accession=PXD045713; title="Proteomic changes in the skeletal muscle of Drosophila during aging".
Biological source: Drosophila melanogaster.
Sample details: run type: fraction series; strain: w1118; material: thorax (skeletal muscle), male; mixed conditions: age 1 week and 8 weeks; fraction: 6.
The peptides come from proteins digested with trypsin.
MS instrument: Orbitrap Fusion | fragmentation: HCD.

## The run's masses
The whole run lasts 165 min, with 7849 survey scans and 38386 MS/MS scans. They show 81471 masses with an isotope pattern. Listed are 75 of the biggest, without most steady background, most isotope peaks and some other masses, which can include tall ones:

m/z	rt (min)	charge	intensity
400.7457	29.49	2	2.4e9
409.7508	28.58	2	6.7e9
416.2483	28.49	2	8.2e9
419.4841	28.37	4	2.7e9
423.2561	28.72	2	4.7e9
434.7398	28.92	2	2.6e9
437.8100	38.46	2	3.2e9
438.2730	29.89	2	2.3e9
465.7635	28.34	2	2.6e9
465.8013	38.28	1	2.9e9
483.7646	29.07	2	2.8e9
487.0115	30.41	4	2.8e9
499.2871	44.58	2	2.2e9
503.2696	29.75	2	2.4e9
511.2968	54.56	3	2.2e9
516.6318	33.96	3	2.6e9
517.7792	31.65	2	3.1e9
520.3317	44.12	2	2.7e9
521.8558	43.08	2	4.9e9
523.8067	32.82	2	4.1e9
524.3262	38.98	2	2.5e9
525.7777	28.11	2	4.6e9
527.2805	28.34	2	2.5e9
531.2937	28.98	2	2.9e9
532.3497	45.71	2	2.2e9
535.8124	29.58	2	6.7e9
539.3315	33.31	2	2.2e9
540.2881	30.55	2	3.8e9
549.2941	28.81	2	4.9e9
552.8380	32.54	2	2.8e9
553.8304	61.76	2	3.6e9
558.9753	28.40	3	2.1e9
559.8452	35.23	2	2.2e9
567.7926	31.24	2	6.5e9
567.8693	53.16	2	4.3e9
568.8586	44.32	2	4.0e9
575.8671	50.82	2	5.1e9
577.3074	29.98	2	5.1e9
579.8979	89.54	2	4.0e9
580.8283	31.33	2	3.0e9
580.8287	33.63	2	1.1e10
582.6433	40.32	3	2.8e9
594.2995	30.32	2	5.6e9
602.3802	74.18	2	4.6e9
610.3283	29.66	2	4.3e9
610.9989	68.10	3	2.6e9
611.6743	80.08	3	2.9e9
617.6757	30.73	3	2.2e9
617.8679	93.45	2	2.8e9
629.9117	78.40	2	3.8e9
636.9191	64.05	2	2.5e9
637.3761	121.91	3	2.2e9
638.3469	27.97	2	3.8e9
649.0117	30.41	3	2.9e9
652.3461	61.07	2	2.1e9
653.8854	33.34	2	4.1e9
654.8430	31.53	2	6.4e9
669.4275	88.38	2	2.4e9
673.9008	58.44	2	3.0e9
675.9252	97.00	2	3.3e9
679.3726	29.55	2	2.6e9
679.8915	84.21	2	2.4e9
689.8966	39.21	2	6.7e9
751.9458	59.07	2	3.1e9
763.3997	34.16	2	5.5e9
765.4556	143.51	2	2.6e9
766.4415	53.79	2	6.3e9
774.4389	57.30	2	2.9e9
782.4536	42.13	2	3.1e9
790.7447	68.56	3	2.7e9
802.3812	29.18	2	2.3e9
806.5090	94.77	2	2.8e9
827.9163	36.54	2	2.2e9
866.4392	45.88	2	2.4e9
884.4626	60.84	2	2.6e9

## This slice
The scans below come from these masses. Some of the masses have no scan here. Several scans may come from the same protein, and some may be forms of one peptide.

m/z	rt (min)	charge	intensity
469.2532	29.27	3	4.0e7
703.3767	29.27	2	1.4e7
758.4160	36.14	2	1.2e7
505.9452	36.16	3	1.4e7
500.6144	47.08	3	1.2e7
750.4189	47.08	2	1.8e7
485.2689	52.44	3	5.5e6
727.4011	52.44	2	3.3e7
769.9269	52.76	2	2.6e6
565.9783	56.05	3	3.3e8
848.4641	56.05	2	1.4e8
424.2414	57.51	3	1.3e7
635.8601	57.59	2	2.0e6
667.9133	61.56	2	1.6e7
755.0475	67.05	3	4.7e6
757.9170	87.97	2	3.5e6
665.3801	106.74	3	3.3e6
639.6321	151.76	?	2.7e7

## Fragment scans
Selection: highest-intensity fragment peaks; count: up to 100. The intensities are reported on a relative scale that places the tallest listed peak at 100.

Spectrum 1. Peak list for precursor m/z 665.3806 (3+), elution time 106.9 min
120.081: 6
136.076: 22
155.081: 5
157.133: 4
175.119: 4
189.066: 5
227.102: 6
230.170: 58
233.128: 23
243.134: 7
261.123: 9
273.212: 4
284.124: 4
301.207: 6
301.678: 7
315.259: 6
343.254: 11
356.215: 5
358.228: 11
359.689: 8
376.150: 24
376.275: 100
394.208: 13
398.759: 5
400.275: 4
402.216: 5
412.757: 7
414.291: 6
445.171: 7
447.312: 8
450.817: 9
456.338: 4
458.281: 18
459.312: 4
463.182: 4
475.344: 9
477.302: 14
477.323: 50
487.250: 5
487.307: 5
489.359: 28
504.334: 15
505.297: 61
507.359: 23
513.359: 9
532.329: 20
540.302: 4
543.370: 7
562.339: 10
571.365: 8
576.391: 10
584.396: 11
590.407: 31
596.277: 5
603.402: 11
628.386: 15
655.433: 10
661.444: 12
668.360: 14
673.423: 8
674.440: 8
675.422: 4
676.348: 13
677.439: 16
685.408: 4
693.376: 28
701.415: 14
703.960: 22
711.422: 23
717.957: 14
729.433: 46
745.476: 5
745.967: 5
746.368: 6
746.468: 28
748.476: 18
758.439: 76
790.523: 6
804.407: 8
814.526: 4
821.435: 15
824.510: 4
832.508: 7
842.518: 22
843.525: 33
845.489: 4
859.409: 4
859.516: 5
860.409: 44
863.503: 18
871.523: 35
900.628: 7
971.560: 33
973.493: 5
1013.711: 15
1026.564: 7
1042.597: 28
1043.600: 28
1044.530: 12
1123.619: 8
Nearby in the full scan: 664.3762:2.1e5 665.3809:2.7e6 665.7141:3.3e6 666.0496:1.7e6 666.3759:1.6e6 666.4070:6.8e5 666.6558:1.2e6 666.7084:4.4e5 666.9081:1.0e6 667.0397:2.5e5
First choice: (+229.16)-AGFPVGLPYDSATLK(+229.16)
Probability: 0.99
From: Neurabin-1 (Spn, M9NFI9)
Fragment assignments:
| m/z | ion |
|---|---|
| 376.275 | y1+ |
| 489.359 | y2+ |
| 590.407 | y3+ |
| 661.444 | y4+ |
| 748.476 | y5+ |
| 863.503 | y6+ |
| 1026.564 | y7+ |
| 1123.619 | y8+ |
| 301.207 | b1+ |
| 358.228 | b2+ |
| 505.297 | b3+ |
| 701.415 | b5+ |
| 758.439 | b6+ |
| 871.523 | b7+ |
| 845.489 | y6-H2O+ |
| 273.212 | a1+ |
| 477.302 | a3+ |
| 673.423 | a5+ |
| 843.525 | a7+ |
| 376.150 | int. PYD |
| 463.182 | int. PYDS |
| 120.081 | Imm-F |
| 136.076 | Imm-Y |
| 230.170 | intact tag |

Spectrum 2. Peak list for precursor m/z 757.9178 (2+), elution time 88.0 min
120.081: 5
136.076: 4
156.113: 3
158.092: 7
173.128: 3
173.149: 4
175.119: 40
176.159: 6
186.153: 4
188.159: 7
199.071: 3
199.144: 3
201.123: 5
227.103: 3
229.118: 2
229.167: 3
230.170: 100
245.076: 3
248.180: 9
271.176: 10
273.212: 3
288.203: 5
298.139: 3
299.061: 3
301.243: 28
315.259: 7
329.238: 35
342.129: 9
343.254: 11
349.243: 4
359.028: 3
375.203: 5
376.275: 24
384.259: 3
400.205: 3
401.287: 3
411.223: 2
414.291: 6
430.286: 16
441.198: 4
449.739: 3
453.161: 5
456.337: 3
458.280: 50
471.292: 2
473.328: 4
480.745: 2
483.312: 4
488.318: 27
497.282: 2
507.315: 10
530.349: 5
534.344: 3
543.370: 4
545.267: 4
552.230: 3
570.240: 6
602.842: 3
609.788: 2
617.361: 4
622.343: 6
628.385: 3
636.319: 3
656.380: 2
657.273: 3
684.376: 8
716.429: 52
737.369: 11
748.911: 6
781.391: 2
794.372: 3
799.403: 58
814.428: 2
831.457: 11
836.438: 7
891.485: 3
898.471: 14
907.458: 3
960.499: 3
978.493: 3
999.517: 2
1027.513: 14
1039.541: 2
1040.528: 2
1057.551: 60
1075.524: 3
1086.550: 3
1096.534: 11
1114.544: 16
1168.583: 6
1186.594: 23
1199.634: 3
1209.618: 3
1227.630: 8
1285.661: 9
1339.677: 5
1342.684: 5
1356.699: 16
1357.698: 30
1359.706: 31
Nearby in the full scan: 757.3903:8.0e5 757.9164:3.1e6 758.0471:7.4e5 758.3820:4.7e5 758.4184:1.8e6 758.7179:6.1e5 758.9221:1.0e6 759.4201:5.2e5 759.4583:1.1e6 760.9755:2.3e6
First choice: (+229.16)-VEPEDVESLLR
Probability: 0.99
From: Hydroxylysine kinase (Hykk, Q9VJ68)
Fragment assignments:
| m/z | ion |
|---|---|
| 175.119 | y1+ |
| 288.203 | y2+ |
| 401.287 | y3+ |
| 488.318 | y4+ |
| 617.361 | y5+ |
| 716.429 | y6+ |
| 831.457 | y7+ |
| 960.499 | y8+ |
| 1057.551 | y9+ |
| 1186.594 | y10+ |
| 329.238 | b1+ |
| 458.280 | b2+ |
| 684.376 | b4+ |
| 799.403 | b5+ |
| 898.471 | b6+ |
| 1027.513 | b7+ |
| 1114.544 | b8+ |
| 1227.630 | b9+ |
| 158.092 | y1-NH3+ |
| 271.176 | y2-NH3+ |
| 384.259 | y3-NH3+ |
| 471.292 | y4-NH3+ |
| 814.428 | y7-NH3+ |
| 1039.541 | y9-H2O+ |
| 1040.528 | y9-NH3+ |
| 1168.583 | y10-H2O+ |
| 781.391 | b5-H2O+ |
| 1096.534 | b8-H2O+ |
| 1209.618 | b9-H2O+ |
| 301.243 | a1+ |
| 430.286 | a2+ |
| 656.380 | a4+ |
| 999.517 | a7+ |
| 1086.550 | a8+ |
| 1199.634 | a9+ |
| 748.911 | prec-H2O++ |
| 173.128 | int. SL-CO |
| 201.123 | int. SL |
| 227.103 | int. EP |
| 229.118 | int. VE |
| 245.076 | int. ED |
| 342.129 | int. PED |
| 441.198 | int. PEDV |
| 570.240 | int. PEDVE |
| 657.273 | int. PEDVES |
| 230.170 | intact tag |

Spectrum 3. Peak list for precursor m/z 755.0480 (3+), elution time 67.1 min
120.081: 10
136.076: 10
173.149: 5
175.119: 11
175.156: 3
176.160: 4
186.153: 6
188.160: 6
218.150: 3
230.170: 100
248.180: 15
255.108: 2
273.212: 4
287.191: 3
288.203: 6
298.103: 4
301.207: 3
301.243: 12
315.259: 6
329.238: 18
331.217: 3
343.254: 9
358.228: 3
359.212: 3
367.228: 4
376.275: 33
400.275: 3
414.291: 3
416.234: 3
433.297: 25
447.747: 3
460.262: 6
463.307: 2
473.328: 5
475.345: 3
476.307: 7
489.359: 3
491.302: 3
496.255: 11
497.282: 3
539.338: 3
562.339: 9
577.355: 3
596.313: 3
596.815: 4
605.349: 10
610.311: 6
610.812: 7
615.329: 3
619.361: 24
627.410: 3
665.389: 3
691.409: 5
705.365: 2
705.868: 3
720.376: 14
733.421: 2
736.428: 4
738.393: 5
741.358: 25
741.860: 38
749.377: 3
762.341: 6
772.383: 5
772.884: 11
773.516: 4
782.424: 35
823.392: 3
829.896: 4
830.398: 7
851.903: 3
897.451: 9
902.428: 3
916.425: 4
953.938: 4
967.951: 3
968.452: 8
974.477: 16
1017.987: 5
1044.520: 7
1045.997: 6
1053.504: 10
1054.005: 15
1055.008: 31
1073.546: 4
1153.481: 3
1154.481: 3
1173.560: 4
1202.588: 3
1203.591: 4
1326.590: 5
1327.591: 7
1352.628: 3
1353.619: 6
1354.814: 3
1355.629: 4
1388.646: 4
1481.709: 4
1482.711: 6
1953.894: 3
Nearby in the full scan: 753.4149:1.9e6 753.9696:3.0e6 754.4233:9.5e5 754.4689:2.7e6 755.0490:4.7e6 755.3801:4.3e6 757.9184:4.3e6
First choice: (+229.16)-VFEDRDVEFDYGEGK(+229.16)
Probability: 0.99
From: FK506-binding protein 59 (Fkbp59, Q9VL78)
Fragment assignments:
| m/z | ion |
|---|---|
| 376.275 | y1+ |
| 433.297 | y2+ |
| 562.339 | y3+ |
| 619.361 | y4+ |
| 782.424 | y5+ |
| 897.451 | y6+ |
| 1044.520 | y7+ |
| 1173.560 | y8+ |
| 772.383 | y11++ |
| 829.896 | y12++ |
| 967.951 | y14++ |
| 329.238 | b1+ |
| 476.307 | b2+ |
| 605.349 | b3+ |
| 720.376 | b4+ |
| 496.255 | b6++ |
| 610.311 | b8++ |
| 1481.709 | b10+ |
| 741.358 | b10++ |
| 974.477 | b6-NH3+ |
| 1073.546 | b7-NH3+ |
| 1202.588 | b8-NH3+ |
| 301.243 | a1+ |
| 577.355 | a3+ |
| 749.377 | prec-NH3+++ |
| 120.081 | Imm-F |
| 136.076 | Imm-Y |
| 230.170 | intact tag |
| 610.812 | b8++ isotope |
| 741.860 | b10++ isotope |
| 830.398 | y12++ isotope |
| 1203.591 | b8-NH3+ isotope |
| 1482.711 | b10+ isotope |

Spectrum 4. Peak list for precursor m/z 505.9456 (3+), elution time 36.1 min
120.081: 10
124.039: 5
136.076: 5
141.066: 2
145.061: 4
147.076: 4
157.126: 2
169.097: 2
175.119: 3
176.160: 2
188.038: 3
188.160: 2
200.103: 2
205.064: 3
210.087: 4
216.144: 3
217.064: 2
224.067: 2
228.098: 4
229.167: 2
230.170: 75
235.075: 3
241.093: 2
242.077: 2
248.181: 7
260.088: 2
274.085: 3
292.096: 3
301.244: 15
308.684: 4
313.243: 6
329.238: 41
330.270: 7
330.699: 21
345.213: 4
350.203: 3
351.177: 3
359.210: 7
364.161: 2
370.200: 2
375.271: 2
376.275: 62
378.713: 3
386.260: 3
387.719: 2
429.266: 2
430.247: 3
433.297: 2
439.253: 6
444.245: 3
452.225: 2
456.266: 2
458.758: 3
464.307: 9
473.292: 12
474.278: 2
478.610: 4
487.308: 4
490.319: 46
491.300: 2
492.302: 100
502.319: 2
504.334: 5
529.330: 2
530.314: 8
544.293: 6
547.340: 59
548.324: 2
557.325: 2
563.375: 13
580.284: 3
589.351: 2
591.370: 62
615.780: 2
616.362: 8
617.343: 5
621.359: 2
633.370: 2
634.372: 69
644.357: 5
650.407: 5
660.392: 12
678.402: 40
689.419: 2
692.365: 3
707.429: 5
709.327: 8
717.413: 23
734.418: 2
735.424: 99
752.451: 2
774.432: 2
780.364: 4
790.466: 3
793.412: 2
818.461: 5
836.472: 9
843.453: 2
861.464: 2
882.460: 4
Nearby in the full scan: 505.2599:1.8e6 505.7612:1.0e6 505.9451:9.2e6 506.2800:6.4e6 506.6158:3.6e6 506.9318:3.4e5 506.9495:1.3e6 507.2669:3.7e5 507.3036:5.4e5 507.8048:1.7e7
First choice: (+229.16)-VYVSGM(+15.99)SGNK(+229.16)
Probability: 0.99
From: SH3 domain-binding glutamic acid-rich protein homolog (Sh3beta, Q9NFP5)
Fragment assignments:
| m/z | ion |
|---|---|
| 376.275 | y1+ |
| 490.319 | y2+ |
| 547.340 | y3+ |
| 634.372 | y4+ |
| 329.238 | b1+ |
| 492.302 | b2+ |
| 591.370 | b3+ |
| 678.402 | b4+ |
| 735.424 | b5+ |
| 882.460 | b6+ |
| 473.292 | y2-NH3+ |
| 529.330 | y3-H2O+ |
| 530.314 | y3-NH3+ |
| 616.362 | y4-H2O+ |
| 617.343 | y4-NH3+ |
| 308.684 | y4-H2O++ |
| 774.432 | y6-CH4SO+ |
| 861.464 | y7-CH4SO+ |
| 660.392 | b4-H2O+ |
| 717.413 | b5-H2O+ |
| 818.461 | b6-CH4SO+ |
| 301.244 | a1+ |
| 464.307 | a2+ |
| 563.375 | a3+ |
| 650.407 | a4+ |
| 707.429 | a5+ |
| 145.061 | int. SG |
| 205.064 | int. GM(+15.99) |
| 217.064 | int. M(+15.99)S-H2O |
| 235.075 | int. M(+15.99)S |
| 274.085 | int. SGM(+15.99)-H2O |
| 292.096 | int. SGM(+15.99) |
| 136.076 | Imm-Y |
| 230.170 | intact tag |

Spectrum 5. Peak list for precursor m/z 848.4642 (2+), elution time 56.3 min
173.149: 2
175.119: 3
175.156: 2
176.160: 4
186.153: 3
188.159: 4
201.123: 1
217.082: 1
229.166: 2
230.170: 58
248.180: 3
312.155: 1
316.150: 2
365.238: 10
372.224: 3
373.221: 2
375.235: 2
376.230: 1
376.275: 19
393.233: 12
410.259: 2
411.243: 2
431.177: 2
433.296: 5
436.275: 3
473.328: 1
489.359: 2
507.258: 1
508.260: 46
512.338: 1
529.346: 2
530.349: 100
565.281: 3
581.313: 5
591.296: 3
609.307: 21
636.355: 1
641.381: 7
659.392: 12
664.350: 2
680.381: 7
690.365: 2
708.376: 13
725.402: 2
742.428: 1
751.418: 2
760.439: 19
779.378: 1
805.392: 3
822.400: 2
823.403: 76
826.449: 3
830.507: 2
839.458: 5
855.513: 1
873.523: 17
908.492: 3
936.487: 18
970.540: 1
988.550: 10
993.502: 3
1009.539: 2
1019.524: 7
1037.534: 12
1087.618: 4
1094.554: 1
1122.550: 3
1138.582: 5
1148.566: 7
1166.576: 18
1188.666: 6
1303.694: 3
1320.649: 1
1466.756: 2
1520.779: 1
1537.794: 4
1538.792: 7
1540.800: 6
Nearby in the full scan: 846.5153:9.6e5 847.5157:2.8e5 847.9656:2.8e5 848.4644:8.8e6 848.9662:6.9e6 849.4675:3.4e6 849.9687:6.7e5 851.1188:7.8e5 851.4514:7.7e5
First choice: (+229.16)-YDTVDITEPGK(+229.16)
Probability: 0.99
From: SH3 domain-binding glutamic acid-rich protein homolog (Sh3beta, Q9NFP5)
Fragment assignments:
| m/z | ion |
|---|---|
| 376.275 | y1+ |
| 433.296 | y2+ |
| 530.349 | y3+ |
| 659.392 | y4+ |
| 760.439 | y5+ |
| 873.523 | y6+ |
| 988.550 | y7+ |
| 1087.618 | y8+ |
| 1188.666 | y9+ |
| 1303.694 | y10+ |
| 393.233 | b1+ |
| 508.260 | b2+ |
| 609.307 | b3+ |
| 708.376 | b4+ |
| 823.403 | b5+ |
| 936.487 | b6+ |
| 1037.534 | b7+ |
| 1166.576 | b8+ |
| 1320.649 | b10+ |
| 512.338 | y3-H2O+ |
| 641.381 | y4-H2O+ |
| 742.428 | y5-H2O+ |
| 855.513 | y6-H2O+ |
| 970.540 | y7-H2O+ |
| 591.296 | b3-H2O+ |
| 690.365 | b4-H2O+ |
| 805.392 | b5-H2O+ |
| 1019.524 | b7-H2O+ |
| 1148.566 | b8-H2O+ |
| 365.238 | a1+ |
| 581.313 | a3+ |
| 680.381 | a4+ |
| 908.492 | a6+ |
| 1009.539 | a7+ |
| 1138.582 | a8+ |
| 839.458 | prec-H2O++ |
| 201.123 | int. TV |
| 217.082 | int. DT |
| 316.150 | int. DTV |
| 431.177 | int. DTVD |
| 230.170 | intact tag |

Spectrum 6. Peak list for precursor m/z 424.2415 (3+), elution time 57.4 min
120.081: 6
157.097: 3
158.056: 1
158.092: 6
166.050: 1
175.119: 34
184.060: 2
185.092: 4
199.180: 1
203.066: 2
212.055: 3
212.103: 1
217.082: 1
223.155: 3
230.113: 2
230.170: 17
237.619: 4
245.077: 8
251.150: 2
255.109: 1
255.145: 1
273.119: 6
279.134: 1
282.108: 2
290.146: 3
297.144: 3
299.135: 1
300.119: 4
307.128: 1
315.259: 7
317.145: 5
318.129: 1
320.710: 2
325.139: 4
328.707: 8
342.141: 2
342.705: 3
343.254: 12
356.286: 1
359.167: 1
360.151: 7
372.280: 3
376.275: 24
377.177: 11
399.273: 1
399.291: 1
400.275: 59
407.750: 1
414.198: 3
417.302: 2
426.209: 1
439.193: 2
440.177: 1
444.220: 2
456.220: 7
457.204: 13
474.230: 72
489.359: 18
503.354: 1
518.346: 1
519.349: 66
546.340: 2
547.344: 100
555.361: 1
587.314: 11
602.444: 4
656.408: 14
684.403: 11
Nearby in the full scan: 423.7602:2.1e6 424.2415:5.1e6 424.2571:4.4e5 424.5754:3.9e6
First choice: (+229.16)-LGFHLPSDR
Probability: 0.99
From: Nitric oxide synthase (Nos, Q27571)
Fragment assignments:
| m/z | ion |
|---|---|
| 175.119 | y1+ |
| 290.146 | y2+ |
| 377.177 | y3+ |
| 474.230 | y4+ |
| 237.619 | y4++ |
| 587.314 | y5+ |
| 343.254 | b1+ |
| 400.275 | b2+ |
| 547.344 | b3+ |
| 684.403 | b4+ |
| 342.705 | b4++ |
| 158.092 | y1-NH3+ |
| 273.119 | y2-NH3+ |
| 359.167 | y3-H2O+ |
| 360.151 | y3-NH3+ |
| 456.220 | y4-H2O+ |
| 457.204 | y4-NH3+ |
| 315.259 | a1+ |
| 372.280 | a2+ |
| 519.349 | a3+ |
| 656.408 | a4+ |
| 157.097 | int. PS-CO |
| 185.092 | int. PS |
| 203.066 | int. SD |
| 223.155 | int. HL-CO |
| 251.150 | int. HL |
| 282.108 | int. PSD-H2O |
| 300.119 | int. PSD |
| 120.081 | Imm-F |
| 230.170 | intact tag |

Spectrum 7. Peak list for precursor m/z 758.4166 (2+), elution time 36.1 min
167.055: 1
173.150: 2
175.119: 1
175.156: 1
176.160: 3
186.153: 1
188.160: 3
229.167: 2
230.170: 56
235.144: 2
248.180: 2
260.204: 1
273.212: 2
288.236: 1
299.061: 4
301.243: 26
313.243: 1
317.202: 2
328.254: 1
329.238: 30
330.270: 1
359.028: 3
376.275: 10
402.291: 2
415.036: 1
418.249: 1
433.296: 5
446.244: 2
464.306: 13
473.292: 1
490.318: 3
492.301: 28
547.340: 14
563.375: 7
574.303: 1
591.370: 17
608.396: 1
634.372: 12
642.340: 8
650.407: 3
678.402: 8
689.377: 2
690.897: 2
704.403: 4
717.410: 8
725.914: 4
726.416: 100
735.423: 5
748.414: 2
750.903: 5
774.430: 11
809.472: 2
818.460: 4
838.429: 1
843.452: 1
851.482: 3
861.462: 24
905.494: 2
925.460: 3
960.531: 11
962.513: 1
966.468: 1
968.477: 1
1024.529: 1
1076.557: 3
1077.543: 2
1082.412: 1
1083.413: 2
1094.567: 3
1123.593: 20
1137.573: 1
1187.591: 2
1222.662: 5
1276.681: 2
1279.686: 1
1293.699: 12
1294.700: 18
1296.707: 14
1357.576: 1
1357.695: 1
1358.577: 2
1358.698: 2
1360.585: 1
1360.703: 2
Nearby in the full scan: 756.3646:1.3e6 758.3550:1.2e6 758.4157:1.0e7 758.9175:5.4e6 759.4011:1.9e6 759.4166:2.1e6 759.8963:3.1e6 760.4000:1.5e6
Same neutral mass as scan 4, at another charge and at about the same time. The peaks in common include that scan's b2+, b3+, b4+, b5+, y1+, y2+, y3+ and y4+.
First choice: (+229.16)-VYVSGM(+15.99)SGNK(+229.16)
Probability: 0.99
From: SH3 domain-binding glutamic acid-rich protein homolog (Sh3beta, Q9NFP5)
Fragment assignments:
| m/z | ion |
|---|---|
| 376.275 | y1+ |
| 490.318 | y2+ |
| 547.340 | y3+ |
| 634.372 | y4+ |
| 838.429 | y6+ |
| 925.460 | y7+ |
| 1024.529 | y8+ |
| 1187.591 | y9+ |
| 329.238 | b1+ |
| 492.301 | b2+ |
| 591.370 | b3+ |
| 678.402 | b4+ |
| 735.423 | b5+ |
| 473.292 | y2-NH3+ |
| 774.430 | y6-CH4SO+ |
| 861.462 | y7-CH4SO+ |
| 960.531 | y8-CH4SO+ |
| 1123.593 | y9-CH4SO+ |
| 717.410 | b5-H2O+ |
| 818.460 | b6-CH4SO+ |
| 905.494 | b7-CH4SO+ |
| 962.513 | b8-CH4SO+ |
| 1076.557 | b9-CH4SO+ |
| 301.243 | a1+ |
| 464.306 | a2+ |
| 563.375 | a3+ |
| 650.407 | a4+ |
| 726.416 | prec-CH4SO++ |
| 230.170 | intact tag |

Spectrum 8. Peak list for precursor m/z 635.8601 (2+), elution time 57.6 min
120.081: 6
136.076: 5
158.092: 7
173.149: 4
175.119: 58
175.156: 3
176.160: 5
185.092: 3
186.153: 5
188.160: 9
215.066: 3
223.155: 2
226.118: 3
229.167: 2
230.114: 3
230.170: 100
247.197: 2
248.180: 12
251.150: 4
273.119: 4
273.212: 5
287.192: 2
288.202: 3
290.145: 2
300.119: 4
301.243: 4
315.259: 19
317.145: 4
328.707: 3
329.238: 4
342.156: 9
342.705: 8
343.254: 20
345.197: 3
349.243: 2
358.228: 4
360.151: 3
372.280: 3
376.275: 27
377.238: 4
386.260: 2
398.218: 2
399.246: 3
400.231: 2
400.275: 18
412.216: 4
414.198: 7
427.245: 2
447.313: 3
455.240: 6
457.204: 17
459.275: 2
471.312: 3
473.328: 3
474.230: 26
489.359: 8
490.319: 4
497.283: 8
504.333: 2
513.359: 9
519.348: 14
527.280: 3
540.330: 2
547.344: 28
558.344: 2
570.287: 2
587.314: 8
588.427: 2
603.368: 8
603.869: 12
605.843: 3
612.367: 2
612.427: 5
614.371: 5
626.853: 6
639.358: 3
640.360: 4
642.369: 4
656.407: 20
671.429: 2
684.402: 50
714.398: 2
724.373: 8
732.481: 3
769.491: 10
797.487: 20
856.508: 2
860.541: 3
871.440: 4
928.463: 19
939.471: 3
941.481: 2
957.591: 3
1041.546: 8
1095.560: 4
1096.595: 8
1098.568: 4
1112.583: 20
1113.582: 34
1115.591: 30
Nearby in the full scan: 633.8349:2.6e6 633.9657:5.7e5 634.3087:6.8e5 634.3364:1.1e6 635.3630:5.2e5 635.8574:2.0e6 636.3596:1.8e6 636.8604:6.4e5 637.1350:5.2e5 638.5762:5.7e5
The same neutral mass as scan 6, at another charge and at about the same time. The peaks in common include that scan's b2+, b3+, b4+, b4++, y1+, y2+, y4+ and y5+.
First choice: (+229.16)-LGFHLPSDR
Probability: 0.99
From: Nitric oxide synthase (Nos, Q27571)
Fragment assignments:
| m/z | ion |
|---|---|
| 175.119 | y1+ |
| 290.145 | y2+ |
| 474.230 | y4+ |
| 587.314 | y5+ |
| 724.373 | y6+ |
| 871.440 | y7+ |
| 928.463 | y8+ |
| 343.254 | b1+ |
| 400.275 | b2+ |
| 547.344 | b3+ |
| 684.402 | b4+ |
| 342.705 | b4++ |
| 797.487 | b5+ |
| 399.246 | b5++ |
| 1096.595 | b8+ |
| 158.092 | y1-NH3+ |
| 273.119 | y2-NH3+ |
| 360.151 | y3-NH3+ |
| 457.204 | y4-NH3+ |
| 570.287 | y5-NH3+ |
| 315.259 | a1+ |
| 372.280 | a2+ |
| 519.348 | a3+ |
| 656.407 | a4+ |
| 769.491 | a5+ |
| 626.853 | prec-H2O++ |
| 185.092 | int. PS |
| 223.155 | int. HL-CO |
| 251.150 | int. HL |
| 300.119 | int. PSD |
| 342.156 | int. GFH |
| 398.218 | int. FHL |
| 455.240 | int. GFHL |
| 120.081 | Imm-F |
| 230.170 | intact tag |

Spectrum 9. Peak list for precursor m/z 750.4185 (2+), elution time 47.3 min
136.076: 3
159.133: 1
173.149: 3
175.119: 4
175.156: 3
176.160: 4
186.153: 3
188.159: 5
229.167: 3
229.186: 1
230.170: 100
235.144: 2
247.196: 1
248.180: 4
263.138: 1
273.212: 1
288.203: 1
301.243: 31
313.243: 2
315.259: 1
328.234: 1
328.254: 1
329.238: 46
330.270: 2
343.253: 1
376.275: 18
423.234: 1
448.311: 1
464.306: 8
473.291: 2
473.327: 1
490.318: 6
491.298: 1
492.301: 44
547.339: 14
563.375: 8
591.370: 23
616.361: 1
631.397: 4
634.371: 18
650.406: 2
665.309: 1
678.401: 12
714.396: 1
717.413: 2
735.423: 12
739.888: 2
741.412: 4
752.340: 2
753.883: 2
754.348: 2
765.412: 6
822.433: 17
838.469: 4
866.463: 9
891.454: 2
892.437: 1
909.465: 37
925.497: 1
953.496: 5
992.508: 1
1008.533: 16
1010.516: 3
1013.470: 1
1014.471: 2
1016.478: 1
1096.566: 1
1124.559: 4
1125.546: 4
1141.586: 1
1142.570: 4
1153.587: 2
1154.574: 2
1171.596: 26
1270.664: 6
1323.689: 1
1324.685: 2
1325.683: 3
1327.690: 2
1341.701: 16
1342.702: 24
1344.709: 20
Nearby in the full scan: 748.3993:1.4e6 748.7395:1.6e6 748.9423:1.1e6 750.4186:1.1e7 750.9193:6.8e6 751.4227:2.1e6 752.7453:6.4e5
Against scan 4, this peptide measures about 15.99 Da lighter. The peaks in common include scan 4's b2+, b3+, b4+, b5+, y1+, y2+, y3+ and y4+. Moved by the same mass: that scan's b6+ to 866.463.
First choice: (+229.16)-VYVSGMSGNK(+229.16)
Probability: 0.99
From: SH3 domain-binding glutamic acid-rich protein homolog (Sh3beta, Q9NFP5)
Fragment assignments:
| m/z | ion |
|---|---|
| 376.275 | y1+ |
| 490.318 | y2+ |
| 547.339 | y3+ |
| 634.371 | y4+ |
| 765.412 | y5+ |
| 822.433 | y6+ |
| 909.465 | y7+ |
| 1008.533 | y8+ |
| 1171.596 | y9+ |
| 329.238 | b1+ |
| 492.301 | b2+ |
| 591.370 | b3+ |
| 678.401 | b4+ |
| 735.423 | b5+ |
| 866.463 | b6+ |
| 953.496 | b7+ |
| 1010.516 | b8+ |
| 1124.559 | b9+ |
| 473.291 | y2-NH3+ |
| 616.361 | y4-H2O+ |
| 891.454 | y7-H2O+ |
| 892.437 | y7-NH3+ |
| 1153.587 | y9-H2O+ |
| 1154.574 | y9-NH3+ |
| 717.413 | b5-H2O+ |
| 992.508 | b8-H2O+ |
| 301.243 | a1+ |
| 464.306 | a2+ |
| 563.375 | a3+ |
| 650.406 | a4+ |
| 838.469 | a6+ |
| 925.497 | a7+ |
| 1096.566 | a9+ |
| 741.412 | prec-H2O++ |
| 235.144 | int. YV-CO |
| 263.138 | int. YV |
| 136.076 | Imm-Y |
| 230.170 | intact tag |

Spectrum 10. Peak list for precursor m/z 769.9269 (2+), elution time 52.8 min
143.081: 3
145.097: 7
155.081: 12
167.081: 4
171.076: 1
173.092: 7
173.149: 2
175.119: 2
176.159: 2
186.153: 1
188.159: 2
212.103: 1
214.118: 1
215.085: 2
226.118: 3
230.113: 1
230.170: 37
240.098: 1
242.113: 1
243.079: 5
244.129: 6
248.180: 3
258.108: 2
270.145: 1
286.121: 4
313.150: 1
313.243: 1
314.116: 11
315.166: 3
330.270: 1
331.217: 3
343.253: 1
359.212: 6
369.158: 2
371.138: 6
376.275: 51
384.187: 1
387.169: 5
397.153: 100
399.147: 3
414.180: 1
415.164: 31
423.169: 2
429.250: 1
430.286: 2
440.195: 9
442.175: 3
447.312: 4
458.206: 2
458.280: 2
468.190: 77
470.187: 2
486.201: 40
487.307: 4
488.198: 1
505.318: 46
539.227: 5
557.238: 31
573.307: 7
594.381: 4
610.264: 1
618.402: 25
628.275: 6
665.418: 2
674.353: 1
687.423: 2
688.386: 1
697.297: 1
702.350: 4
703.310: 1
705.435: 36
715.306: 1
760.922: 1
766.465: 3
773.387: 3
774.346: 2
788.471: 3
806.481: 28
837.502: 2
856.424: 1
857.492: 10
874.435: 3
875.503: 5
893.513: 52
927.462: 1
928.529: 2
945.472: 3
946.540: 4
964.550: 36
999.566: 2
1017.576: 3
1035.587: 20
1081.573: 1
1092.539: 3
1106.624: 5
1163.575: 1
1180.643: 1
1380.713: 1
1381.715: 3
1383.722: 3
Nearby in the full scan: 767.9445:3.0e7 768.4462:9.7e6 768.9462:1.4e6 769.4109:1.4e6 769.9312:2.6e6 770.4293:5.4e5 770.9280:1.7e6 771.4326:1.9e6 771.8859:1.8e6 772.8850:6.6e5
First choice: (+229.16)-EVDEATAFAK(+229.16)
Probability: 0.90
From: Pyruvate dehydrogenase E1 component subunit alpha (Pdha1, Q7KVX1)
Fragment assignments:
| m/z | ion |
|---|---|
| 376.275 | y1+ |
| 447.312 | y2+ |
| 594.381 | y3+ |
| 665.418 | y4+ |
| 766.465 | y5+ |
| 837.502 | y6+ |
| 1081.573 | y8+ |
| 1180.643 | y9+ |
| 359.212 | b1+ |
| 458.280 | b2+ |
| 573.307 | b3+ |
| 702.350 | b4+ |
| 773.387 | b5+ |
| 874.435 | b6+ |
| 945.472 | b7+ |
| 1092.539 | b8+ |
| 1163.575 | b9+ |
| 856.424 | b6-H2O+ |
| 927.462 | b7-H2O+ |
| 331.217 | a1+ |
| 430.286 | a2+ |
| 674.353 | a4+ |
| 760.922 | prec-H2O++ |
| 230.170 | intact tag |

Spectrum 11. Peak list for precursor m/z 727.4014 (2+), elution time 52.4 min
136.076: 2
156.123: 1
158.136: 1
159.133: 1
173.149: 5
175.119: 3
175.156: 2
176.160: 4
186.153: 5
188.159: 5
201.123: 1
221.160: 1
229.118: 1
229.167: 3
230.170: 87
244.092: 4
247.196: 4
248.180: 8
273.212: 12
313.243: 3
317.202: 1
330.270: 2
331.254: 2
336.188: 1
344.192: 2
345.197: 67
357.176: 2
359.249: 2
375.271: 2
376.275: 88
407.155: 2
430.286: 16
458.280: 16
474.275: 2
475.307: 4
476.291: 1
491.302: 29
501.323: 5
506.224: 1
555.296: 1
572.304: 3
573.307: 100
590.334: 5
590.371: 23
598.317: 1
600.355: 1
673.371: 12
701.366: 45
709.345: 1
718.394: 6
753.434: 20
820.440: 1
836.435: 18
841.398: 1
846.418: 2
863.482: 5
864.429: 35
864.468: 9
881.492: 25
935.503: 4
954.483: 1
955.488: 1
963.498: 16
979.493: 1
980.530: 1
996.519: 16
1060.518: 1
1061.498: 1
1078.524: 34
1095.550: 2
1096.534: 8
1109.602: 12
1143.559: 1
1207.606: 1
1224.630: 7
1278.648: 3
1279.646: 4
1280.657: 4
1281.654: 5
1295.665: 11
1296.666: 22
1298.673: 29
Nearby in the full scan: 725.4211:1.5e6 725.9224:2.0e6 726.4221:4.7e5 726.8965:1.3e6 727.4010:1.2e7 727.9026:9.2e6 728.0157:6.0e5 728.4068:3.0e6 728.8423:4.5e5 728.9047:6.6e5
First choice: (+229.16)-DIDQYVDK(+229.16)
Probability: 0.99
From: AT29938p (CG32407, Q8T8U3)
Fragment assignments:
| m/z | ion |
|---|---|
| 376.275 | y1+ |
| 491.302 | y2+ |
| 590.371 | y3+ |
| 753.434 | y4+ |
| 881.492 | y5+ |
| 996.519 | y6+ |
| 1109.602 | y7+ |
| 345.197 | b1+ |
| 458.280 | b2+ |
| 573.307 | b3+ |
| 701.366 | b4+ |
| 864.429 | b5+ |
| 963.498 | b6+ |
| 1078.524 | b7+ |
| 359.249 | y1-NH3+ |
| 474.275 | y2-NH3+ |
| 863.482 | y5-H2O+ |
| 864.468 | y5-NH3+ |
| 979.493 | y6-NH3+ |
| 846.418 | b5-H2O+ |
| 1060.518 | b7-H2O+ |
| 1061.498 | b7-NH3+ |
| 317.202 | a1+ |
| 430.286 | a2+ |
| 673.371 | a4+ |
| 836.435 | a5+ |
| 935.503 | a6+ |
| 718.394 | prec-H2O++ |
| 201.123 | int. ID-CO |
| 229.118 | int. ID |
| 244.092 | int. DQ |
| 357.176 | int. IDQ |
| 407.155 | int. DQY |
| 506.224 | int. DQYV |
| 136.076 | Imm-Y |
| 230.170 | intact tag |

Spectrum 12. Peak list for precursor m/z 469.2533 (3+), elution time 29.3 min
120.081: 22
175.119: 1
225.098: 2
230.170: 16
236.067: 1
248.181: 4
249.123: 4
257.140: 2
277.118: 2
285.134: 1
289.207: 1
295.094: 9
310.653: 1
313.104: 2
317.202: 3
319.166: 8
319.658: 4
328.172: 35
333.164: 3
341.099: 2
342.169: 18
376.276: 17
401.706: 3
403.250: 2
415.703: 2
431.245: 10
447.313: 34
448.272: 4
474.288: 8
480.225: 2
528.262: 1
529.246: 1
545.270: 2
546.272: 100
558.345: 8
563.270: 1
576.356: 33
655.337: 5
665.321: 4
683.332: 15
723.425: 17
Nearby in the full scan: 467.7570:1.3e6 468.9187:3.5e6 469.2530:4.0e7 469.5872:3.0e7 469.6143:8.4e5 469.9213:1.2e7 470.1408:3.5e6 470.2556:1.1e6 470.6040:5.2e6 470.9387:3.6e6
First choice: (+229.16)-SNDHFEAK(+229.16)
Probability: 0.99
From: FK506-binding protein 59 (Fkbp59, Q9VL78)
Fragment assignments:
| m/z | ion |
|---|---|
| 376.276 | y1+ |
| 447.313 | y2+ |
| 576.356 | y3+ |
| 723.425 | y4+ |
| 317.202 | b1+ |
| 431.245 | b2+ |
| 546.272 | b3+ |
| 683.332 | b4+ |
| 342.169 | b4++ |
| 415.703 | b5++ |
| 480.225 | b6++ |
| 558.345 | y3-H2O+ |
| 528.262 | b3-H2O+ |
| 529.246 | b3-NH3+ |
| 665.321 | b4-H2O+ |
| 333.164 | b4-H2O++ |
| 289.207 | a1+ |
| 403.250 | a2+ |
| 655.337 | a4+ |
| 249.123 | int. FE-CO |
| 257.140 | int. HF-CO |
| 277.118 | int. FE |
| 285.134 | int. HF |
| 120.081 | Imm-F |
| 230.170 | intact tag |

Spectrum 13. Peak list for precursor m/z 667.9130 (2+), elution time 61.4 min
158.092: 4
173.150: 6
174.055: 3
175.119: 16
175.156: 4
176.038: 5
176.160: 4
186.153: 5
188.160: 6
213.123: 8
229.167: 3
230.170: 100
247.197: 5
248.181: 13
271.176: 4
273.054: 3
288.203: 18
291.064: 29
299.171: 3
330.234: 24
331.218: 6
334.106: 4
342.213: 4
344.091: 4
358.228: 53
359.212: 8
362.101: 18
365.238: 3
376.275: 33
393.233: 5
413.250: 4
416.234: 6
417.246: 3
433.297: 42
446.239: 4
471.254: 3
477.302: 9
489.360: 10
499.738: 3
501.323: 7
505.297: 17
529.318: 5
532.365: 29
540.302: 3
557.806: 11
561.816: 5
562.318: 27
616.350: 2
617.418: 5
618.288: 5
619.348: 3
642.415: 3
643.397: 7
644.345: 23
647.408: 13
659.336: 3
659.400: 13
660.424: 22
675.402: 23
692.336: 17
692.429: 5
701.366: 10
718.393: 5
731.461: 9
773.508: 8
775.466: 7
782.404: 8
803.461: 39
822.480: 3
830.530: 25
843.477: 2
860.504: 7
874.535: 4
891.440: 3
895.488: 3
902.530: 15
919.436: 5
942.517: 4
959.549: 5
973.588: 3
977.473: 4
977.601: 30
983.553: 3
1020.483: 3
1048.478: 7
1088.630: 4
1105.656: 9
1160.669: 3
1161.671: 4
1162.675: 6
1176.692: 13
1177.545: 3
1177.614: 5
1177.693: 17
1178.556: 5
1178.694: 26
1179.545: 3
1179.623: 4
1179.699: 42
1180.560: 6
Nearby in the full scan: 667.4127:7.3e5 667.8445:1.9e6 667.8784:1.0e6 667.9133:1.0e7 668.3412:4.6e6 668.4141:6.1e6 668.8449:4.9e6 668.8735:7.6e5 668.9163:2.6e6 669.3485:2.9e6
First choice: (+229.16)-QFVNLQK(+229.16)
Probability: 0.50
Other possibilities: none of these (0.50)
From: Uncharacterized protein, isoform D (Dmel\CG33978, L0MLI5), if the peptide is right
Fragment assignments:
| m/z | ion |
|---|---|
| 376.275 | y1+ |
| 617.418 | y3+ |
| 731.461 | y4+ |
| 830.530 | y5+ |
| 977.601 | y6+ |
| 358.228 | b1+ |
| 505.297 | b2+ |
| 959.549 | b6+ |
| 942.517 | b6-NH3+ |
| 330.234 | a1+ |
| 477.302 | a2+ |
| 659.400 | prec-NH3++ |
| 230.170 | intact tag |

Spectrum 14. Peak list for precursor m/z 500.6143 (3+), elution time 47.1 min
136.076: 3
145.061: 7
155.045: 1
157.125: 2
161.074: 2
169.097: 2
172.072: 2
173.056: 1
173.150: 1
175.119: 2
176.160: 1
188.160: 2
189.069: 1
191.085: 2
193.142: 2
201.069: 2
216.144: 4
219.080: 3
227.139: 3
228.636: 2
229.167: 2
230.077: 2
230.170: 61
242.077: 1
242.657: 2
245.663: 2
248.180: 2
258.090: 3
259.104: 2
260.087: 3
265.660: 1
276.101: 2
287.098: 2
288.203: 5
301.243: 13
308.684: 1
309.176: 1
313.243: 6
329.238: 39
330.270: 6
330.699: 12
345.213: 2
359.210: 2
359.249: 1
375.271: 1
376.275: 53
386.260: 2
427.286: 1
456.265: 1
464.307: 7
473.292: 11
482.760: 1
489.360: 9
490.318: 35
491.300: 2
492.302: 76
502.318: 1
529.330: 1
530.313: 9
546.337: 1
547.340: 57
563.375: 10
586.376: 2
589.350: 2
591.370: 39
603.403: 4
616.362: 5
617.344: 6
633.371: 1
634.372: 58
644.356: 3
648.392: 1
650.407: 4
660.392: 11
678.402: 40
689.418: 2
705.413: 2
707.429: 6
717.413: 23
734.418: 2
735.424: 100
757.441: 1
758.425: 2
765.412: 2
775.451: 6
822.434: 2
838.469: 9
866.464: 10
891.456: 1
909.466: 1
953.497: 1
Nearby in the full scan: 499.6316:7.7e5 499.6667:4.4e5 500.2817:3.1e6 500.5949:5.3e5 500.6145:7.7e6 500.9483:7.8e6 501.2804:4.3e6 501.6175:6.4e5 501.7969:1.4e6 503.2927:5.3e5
Same neutral mass as scan 9, at another charge and at about the same time. Shared peaks include scan 9's b7+, y1+, y2+, y3+, y4+, y5+, y6+ and y7+.
First choice: (+229.16)-VYVSGMSGNK(+229.16)
Probability: 0.99
From: SH3 domain-binding glutamic acid-rich protein homolog (Sh3beta, Q9NFP5)
Fragment assignments:
| m/z | ion |
|---|---|
| 376.275 | y1+ |
| 490.318 | y2+ |
| 245.663 | y2++ |
| 547.340 | y3+ |
| 634.372 | y4+ |
| 765.412 | y5+ |
| 822.434 | y6+ |
| 909.466 | y7+ |
| 329.238 | b1+ |
| 492.302 | b2+ |
| 591.370 | b3+ |
| 678.402 | b4+ |
| 735.424 | b5+ |
| 866.464 | b6+ |
| 953.497 | b7+ |
| 359.249 | y1-NH3+ |
| 473.292 | y2-NH3+ |
| 529.330 | y3-H2O+ |
| 530.313 | y3-NH3+ |
| 265.660 | y3-NH3++ |
| 616.362 | y4-H2O+ |
| 617.344 | y4-NH3+ |
| 308.684 | y4-H2O++ |
| 309.176 | y4-NH3++ |
| 891.456 | y7-H2O+ |
| 660.392 | b4-H2O+ |
| 717.413 | b5-H2O+ |
| 301.243 | a1+ |
| 464.307 | a2+ |
| 563.375 | a3+ |
| 650.407 | a4+ |
| 707.429 | a5+ |
| 838.469 | a6+ |
| 145.061 | int. SG |
| 161.074 | int. GM-CO |
| 172.072 | int. GN |
| 189.069 | int. GM |
| 191.085 | int. MS-CO |
| 201.069 | int. MS-H2O |
| 219.080 | int. MS |
| 258.090 | int. SGM-H2O |
| 259.104 | int. SGN |
| 276.101 | int. SGM |
| 136.076 | Imm-Y |
| 230.170 | intact tag |

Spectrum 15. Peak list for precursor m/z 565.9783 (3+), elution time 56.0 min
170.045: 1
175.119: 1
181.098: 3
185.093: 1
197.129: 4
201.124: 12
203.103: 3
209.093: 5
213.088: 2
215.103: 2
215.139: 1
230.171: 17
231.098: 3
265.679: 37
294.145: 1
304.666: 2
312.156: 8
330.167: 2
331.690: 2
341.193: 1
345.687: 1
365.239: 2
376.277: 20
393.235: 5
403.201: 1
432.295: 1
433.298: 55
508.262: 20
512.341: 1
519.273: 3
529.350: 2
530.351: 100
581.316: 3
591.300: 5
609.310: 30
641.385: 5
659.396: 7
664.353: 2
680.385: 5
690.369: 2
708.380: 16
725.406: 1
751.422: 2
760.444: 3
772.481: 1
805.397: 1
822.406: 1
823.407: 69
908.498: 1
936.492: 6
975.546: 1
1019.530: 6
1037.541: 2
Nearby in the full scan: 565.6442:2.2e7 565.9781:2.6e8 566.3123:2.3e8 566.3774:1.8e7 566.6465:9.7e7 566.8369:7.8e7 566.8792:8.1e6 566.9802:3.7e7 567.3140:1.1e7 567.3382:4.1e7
Same neutral mass as scan 5, at another charge and at about the same time. Shared peaks include that scan's b5+, b6+, b7+, y1+, y2+, y3+, y4+ and y5+.
First choice: (+229.16)-YDTVDITEPGK(+229.16)
Probability: 0.99
From: SH3 domain-binding glutamic acid-rich protein homolog (Sh3beta, Q9NFP5)
Fragment assignments:
| m/z | ion |
|---|---|
| 376.277 | y1+ |
| 433.298 | y2+ |
| 530.351 | y3+ |
| 265.679 | y3++ |
| 659.396 | y4+ |
| 760.444 | y5+ |
| 393.235 | b1+ |
| 508.262 | b2+ |
| 609.310 | b3+ |
| 708.380 | b4+ |
| 823.407 | b5+ |
| 936.492 | b6+ |
| 1037.541 | b7+ |
| 512.341 | y3-H2O+ |
| 641.385 | y4-H2O+ |
| 591.300 | b3-H2O+ |
| 690.369 | b4-H2O+ |
| 805.397 | b5-H2O+ |
| 1019.530 | b7-H2O+ |
| 365.239 | a1+ |
| 581.316 | a3+ |
| 680.385 | a4+ |
| 908.498 | a6+ |
| 197.129 | int. IT-H2O |
| 201.124 | int. TV |
| 203.103 | int. TE-CO |
| 213.088 | int. TE-H2O |
| 215.103 | int. VD |
| 215.139 | int. IT |
| 231.098 | int. TE |
| 312.156 | int. DIT-H2O |
| 330.167 | int. DIT |
| 230.171 | intact tag |

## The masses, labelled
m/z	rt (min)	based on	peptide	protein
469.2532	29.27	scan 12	(+229.16)-SNDHFEAK(+229.16)	Fkbp59
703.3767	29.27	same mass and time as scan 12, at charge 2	(+229.16)-SNDHFEAK(+229.16)	Fkbp59
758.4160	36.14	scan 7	(+229.16)-VYVSGM(+15.99)SGNK(+229.16)	Sh3beta
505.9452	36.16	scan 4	(+229.16)-VYVSGM(+15.99)SGNK(+229.16)	Sh3beta
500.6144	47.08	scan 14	(+229.16)-VYVSGMSGNK(+229.16)	Sh3beta
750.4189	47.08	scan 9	(+229.16)-VYVSGMSGNK(+229.16)	Sh3beta
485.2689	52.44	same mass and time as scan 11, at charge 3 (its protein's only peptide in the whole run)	(+229.16)-DIDQYVDK(+229.16)	AT29938p (Q8T8U3) (rests on one peptide)
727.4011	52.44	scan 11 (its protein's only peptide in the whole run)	(+229.16)-DIDQYVDK(+229.16)	AT29938p (Q8T8U3) (rests on one peptide)
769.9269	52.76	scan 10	(+229.16)-EVDEATAFAK(+229.16)	Pdha1
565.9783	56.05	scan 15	(+229.16)-YDTVDITEPGK(+229.16)	Sh3beta
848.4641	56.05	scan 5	(+229.16)-YDTVDITEPGK(+229.16)	Sh3beta
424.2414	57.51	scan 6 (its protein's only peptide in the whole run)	(+229.16)-LGFHLPSDR	Nos (rests on one peptide)
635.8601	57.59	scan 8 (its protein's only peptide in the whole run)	(+229.16)-LGFHLPSDR	Nos (rests on one peptide)
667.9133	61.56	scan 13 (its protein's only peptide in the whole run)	(+229.16)-QFVNLQK(+229.16) (only a guess)	Uncharacterized protein, isoform D (L0MLI5), if the peptide is right (rests on one peptide)
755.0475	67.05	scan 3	(+229.16)-VFEDRDVEFDYGEGK(+229.16)	Fkbp59
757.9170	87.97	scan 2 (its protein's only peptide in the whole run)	(+229.16)-VEPEDVESLLR	Hykk (rests on one peptide)
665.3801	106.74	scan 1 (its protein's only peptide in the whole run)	(+229.16)-AGFPVGLPYDSATLK(+229.16)	Spn (rests on one peptide)
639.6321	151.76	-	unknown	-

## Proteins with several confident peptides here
- Scans 3 and 12: 2 peptides of FK506-binding protein 59 (Fkbp59, Q9VL78). These scans cover residues 164-178 and 310-317 of its 439 residues.
- Scans 4, 5, 7, 9, 14 and 15: 2 peptides of SH3 domain-binding glutamic acid-rich protein homolog (Sh3beta, Q9NFP5). These scans cover residues 5-14 and 34-44 of its 158 residues.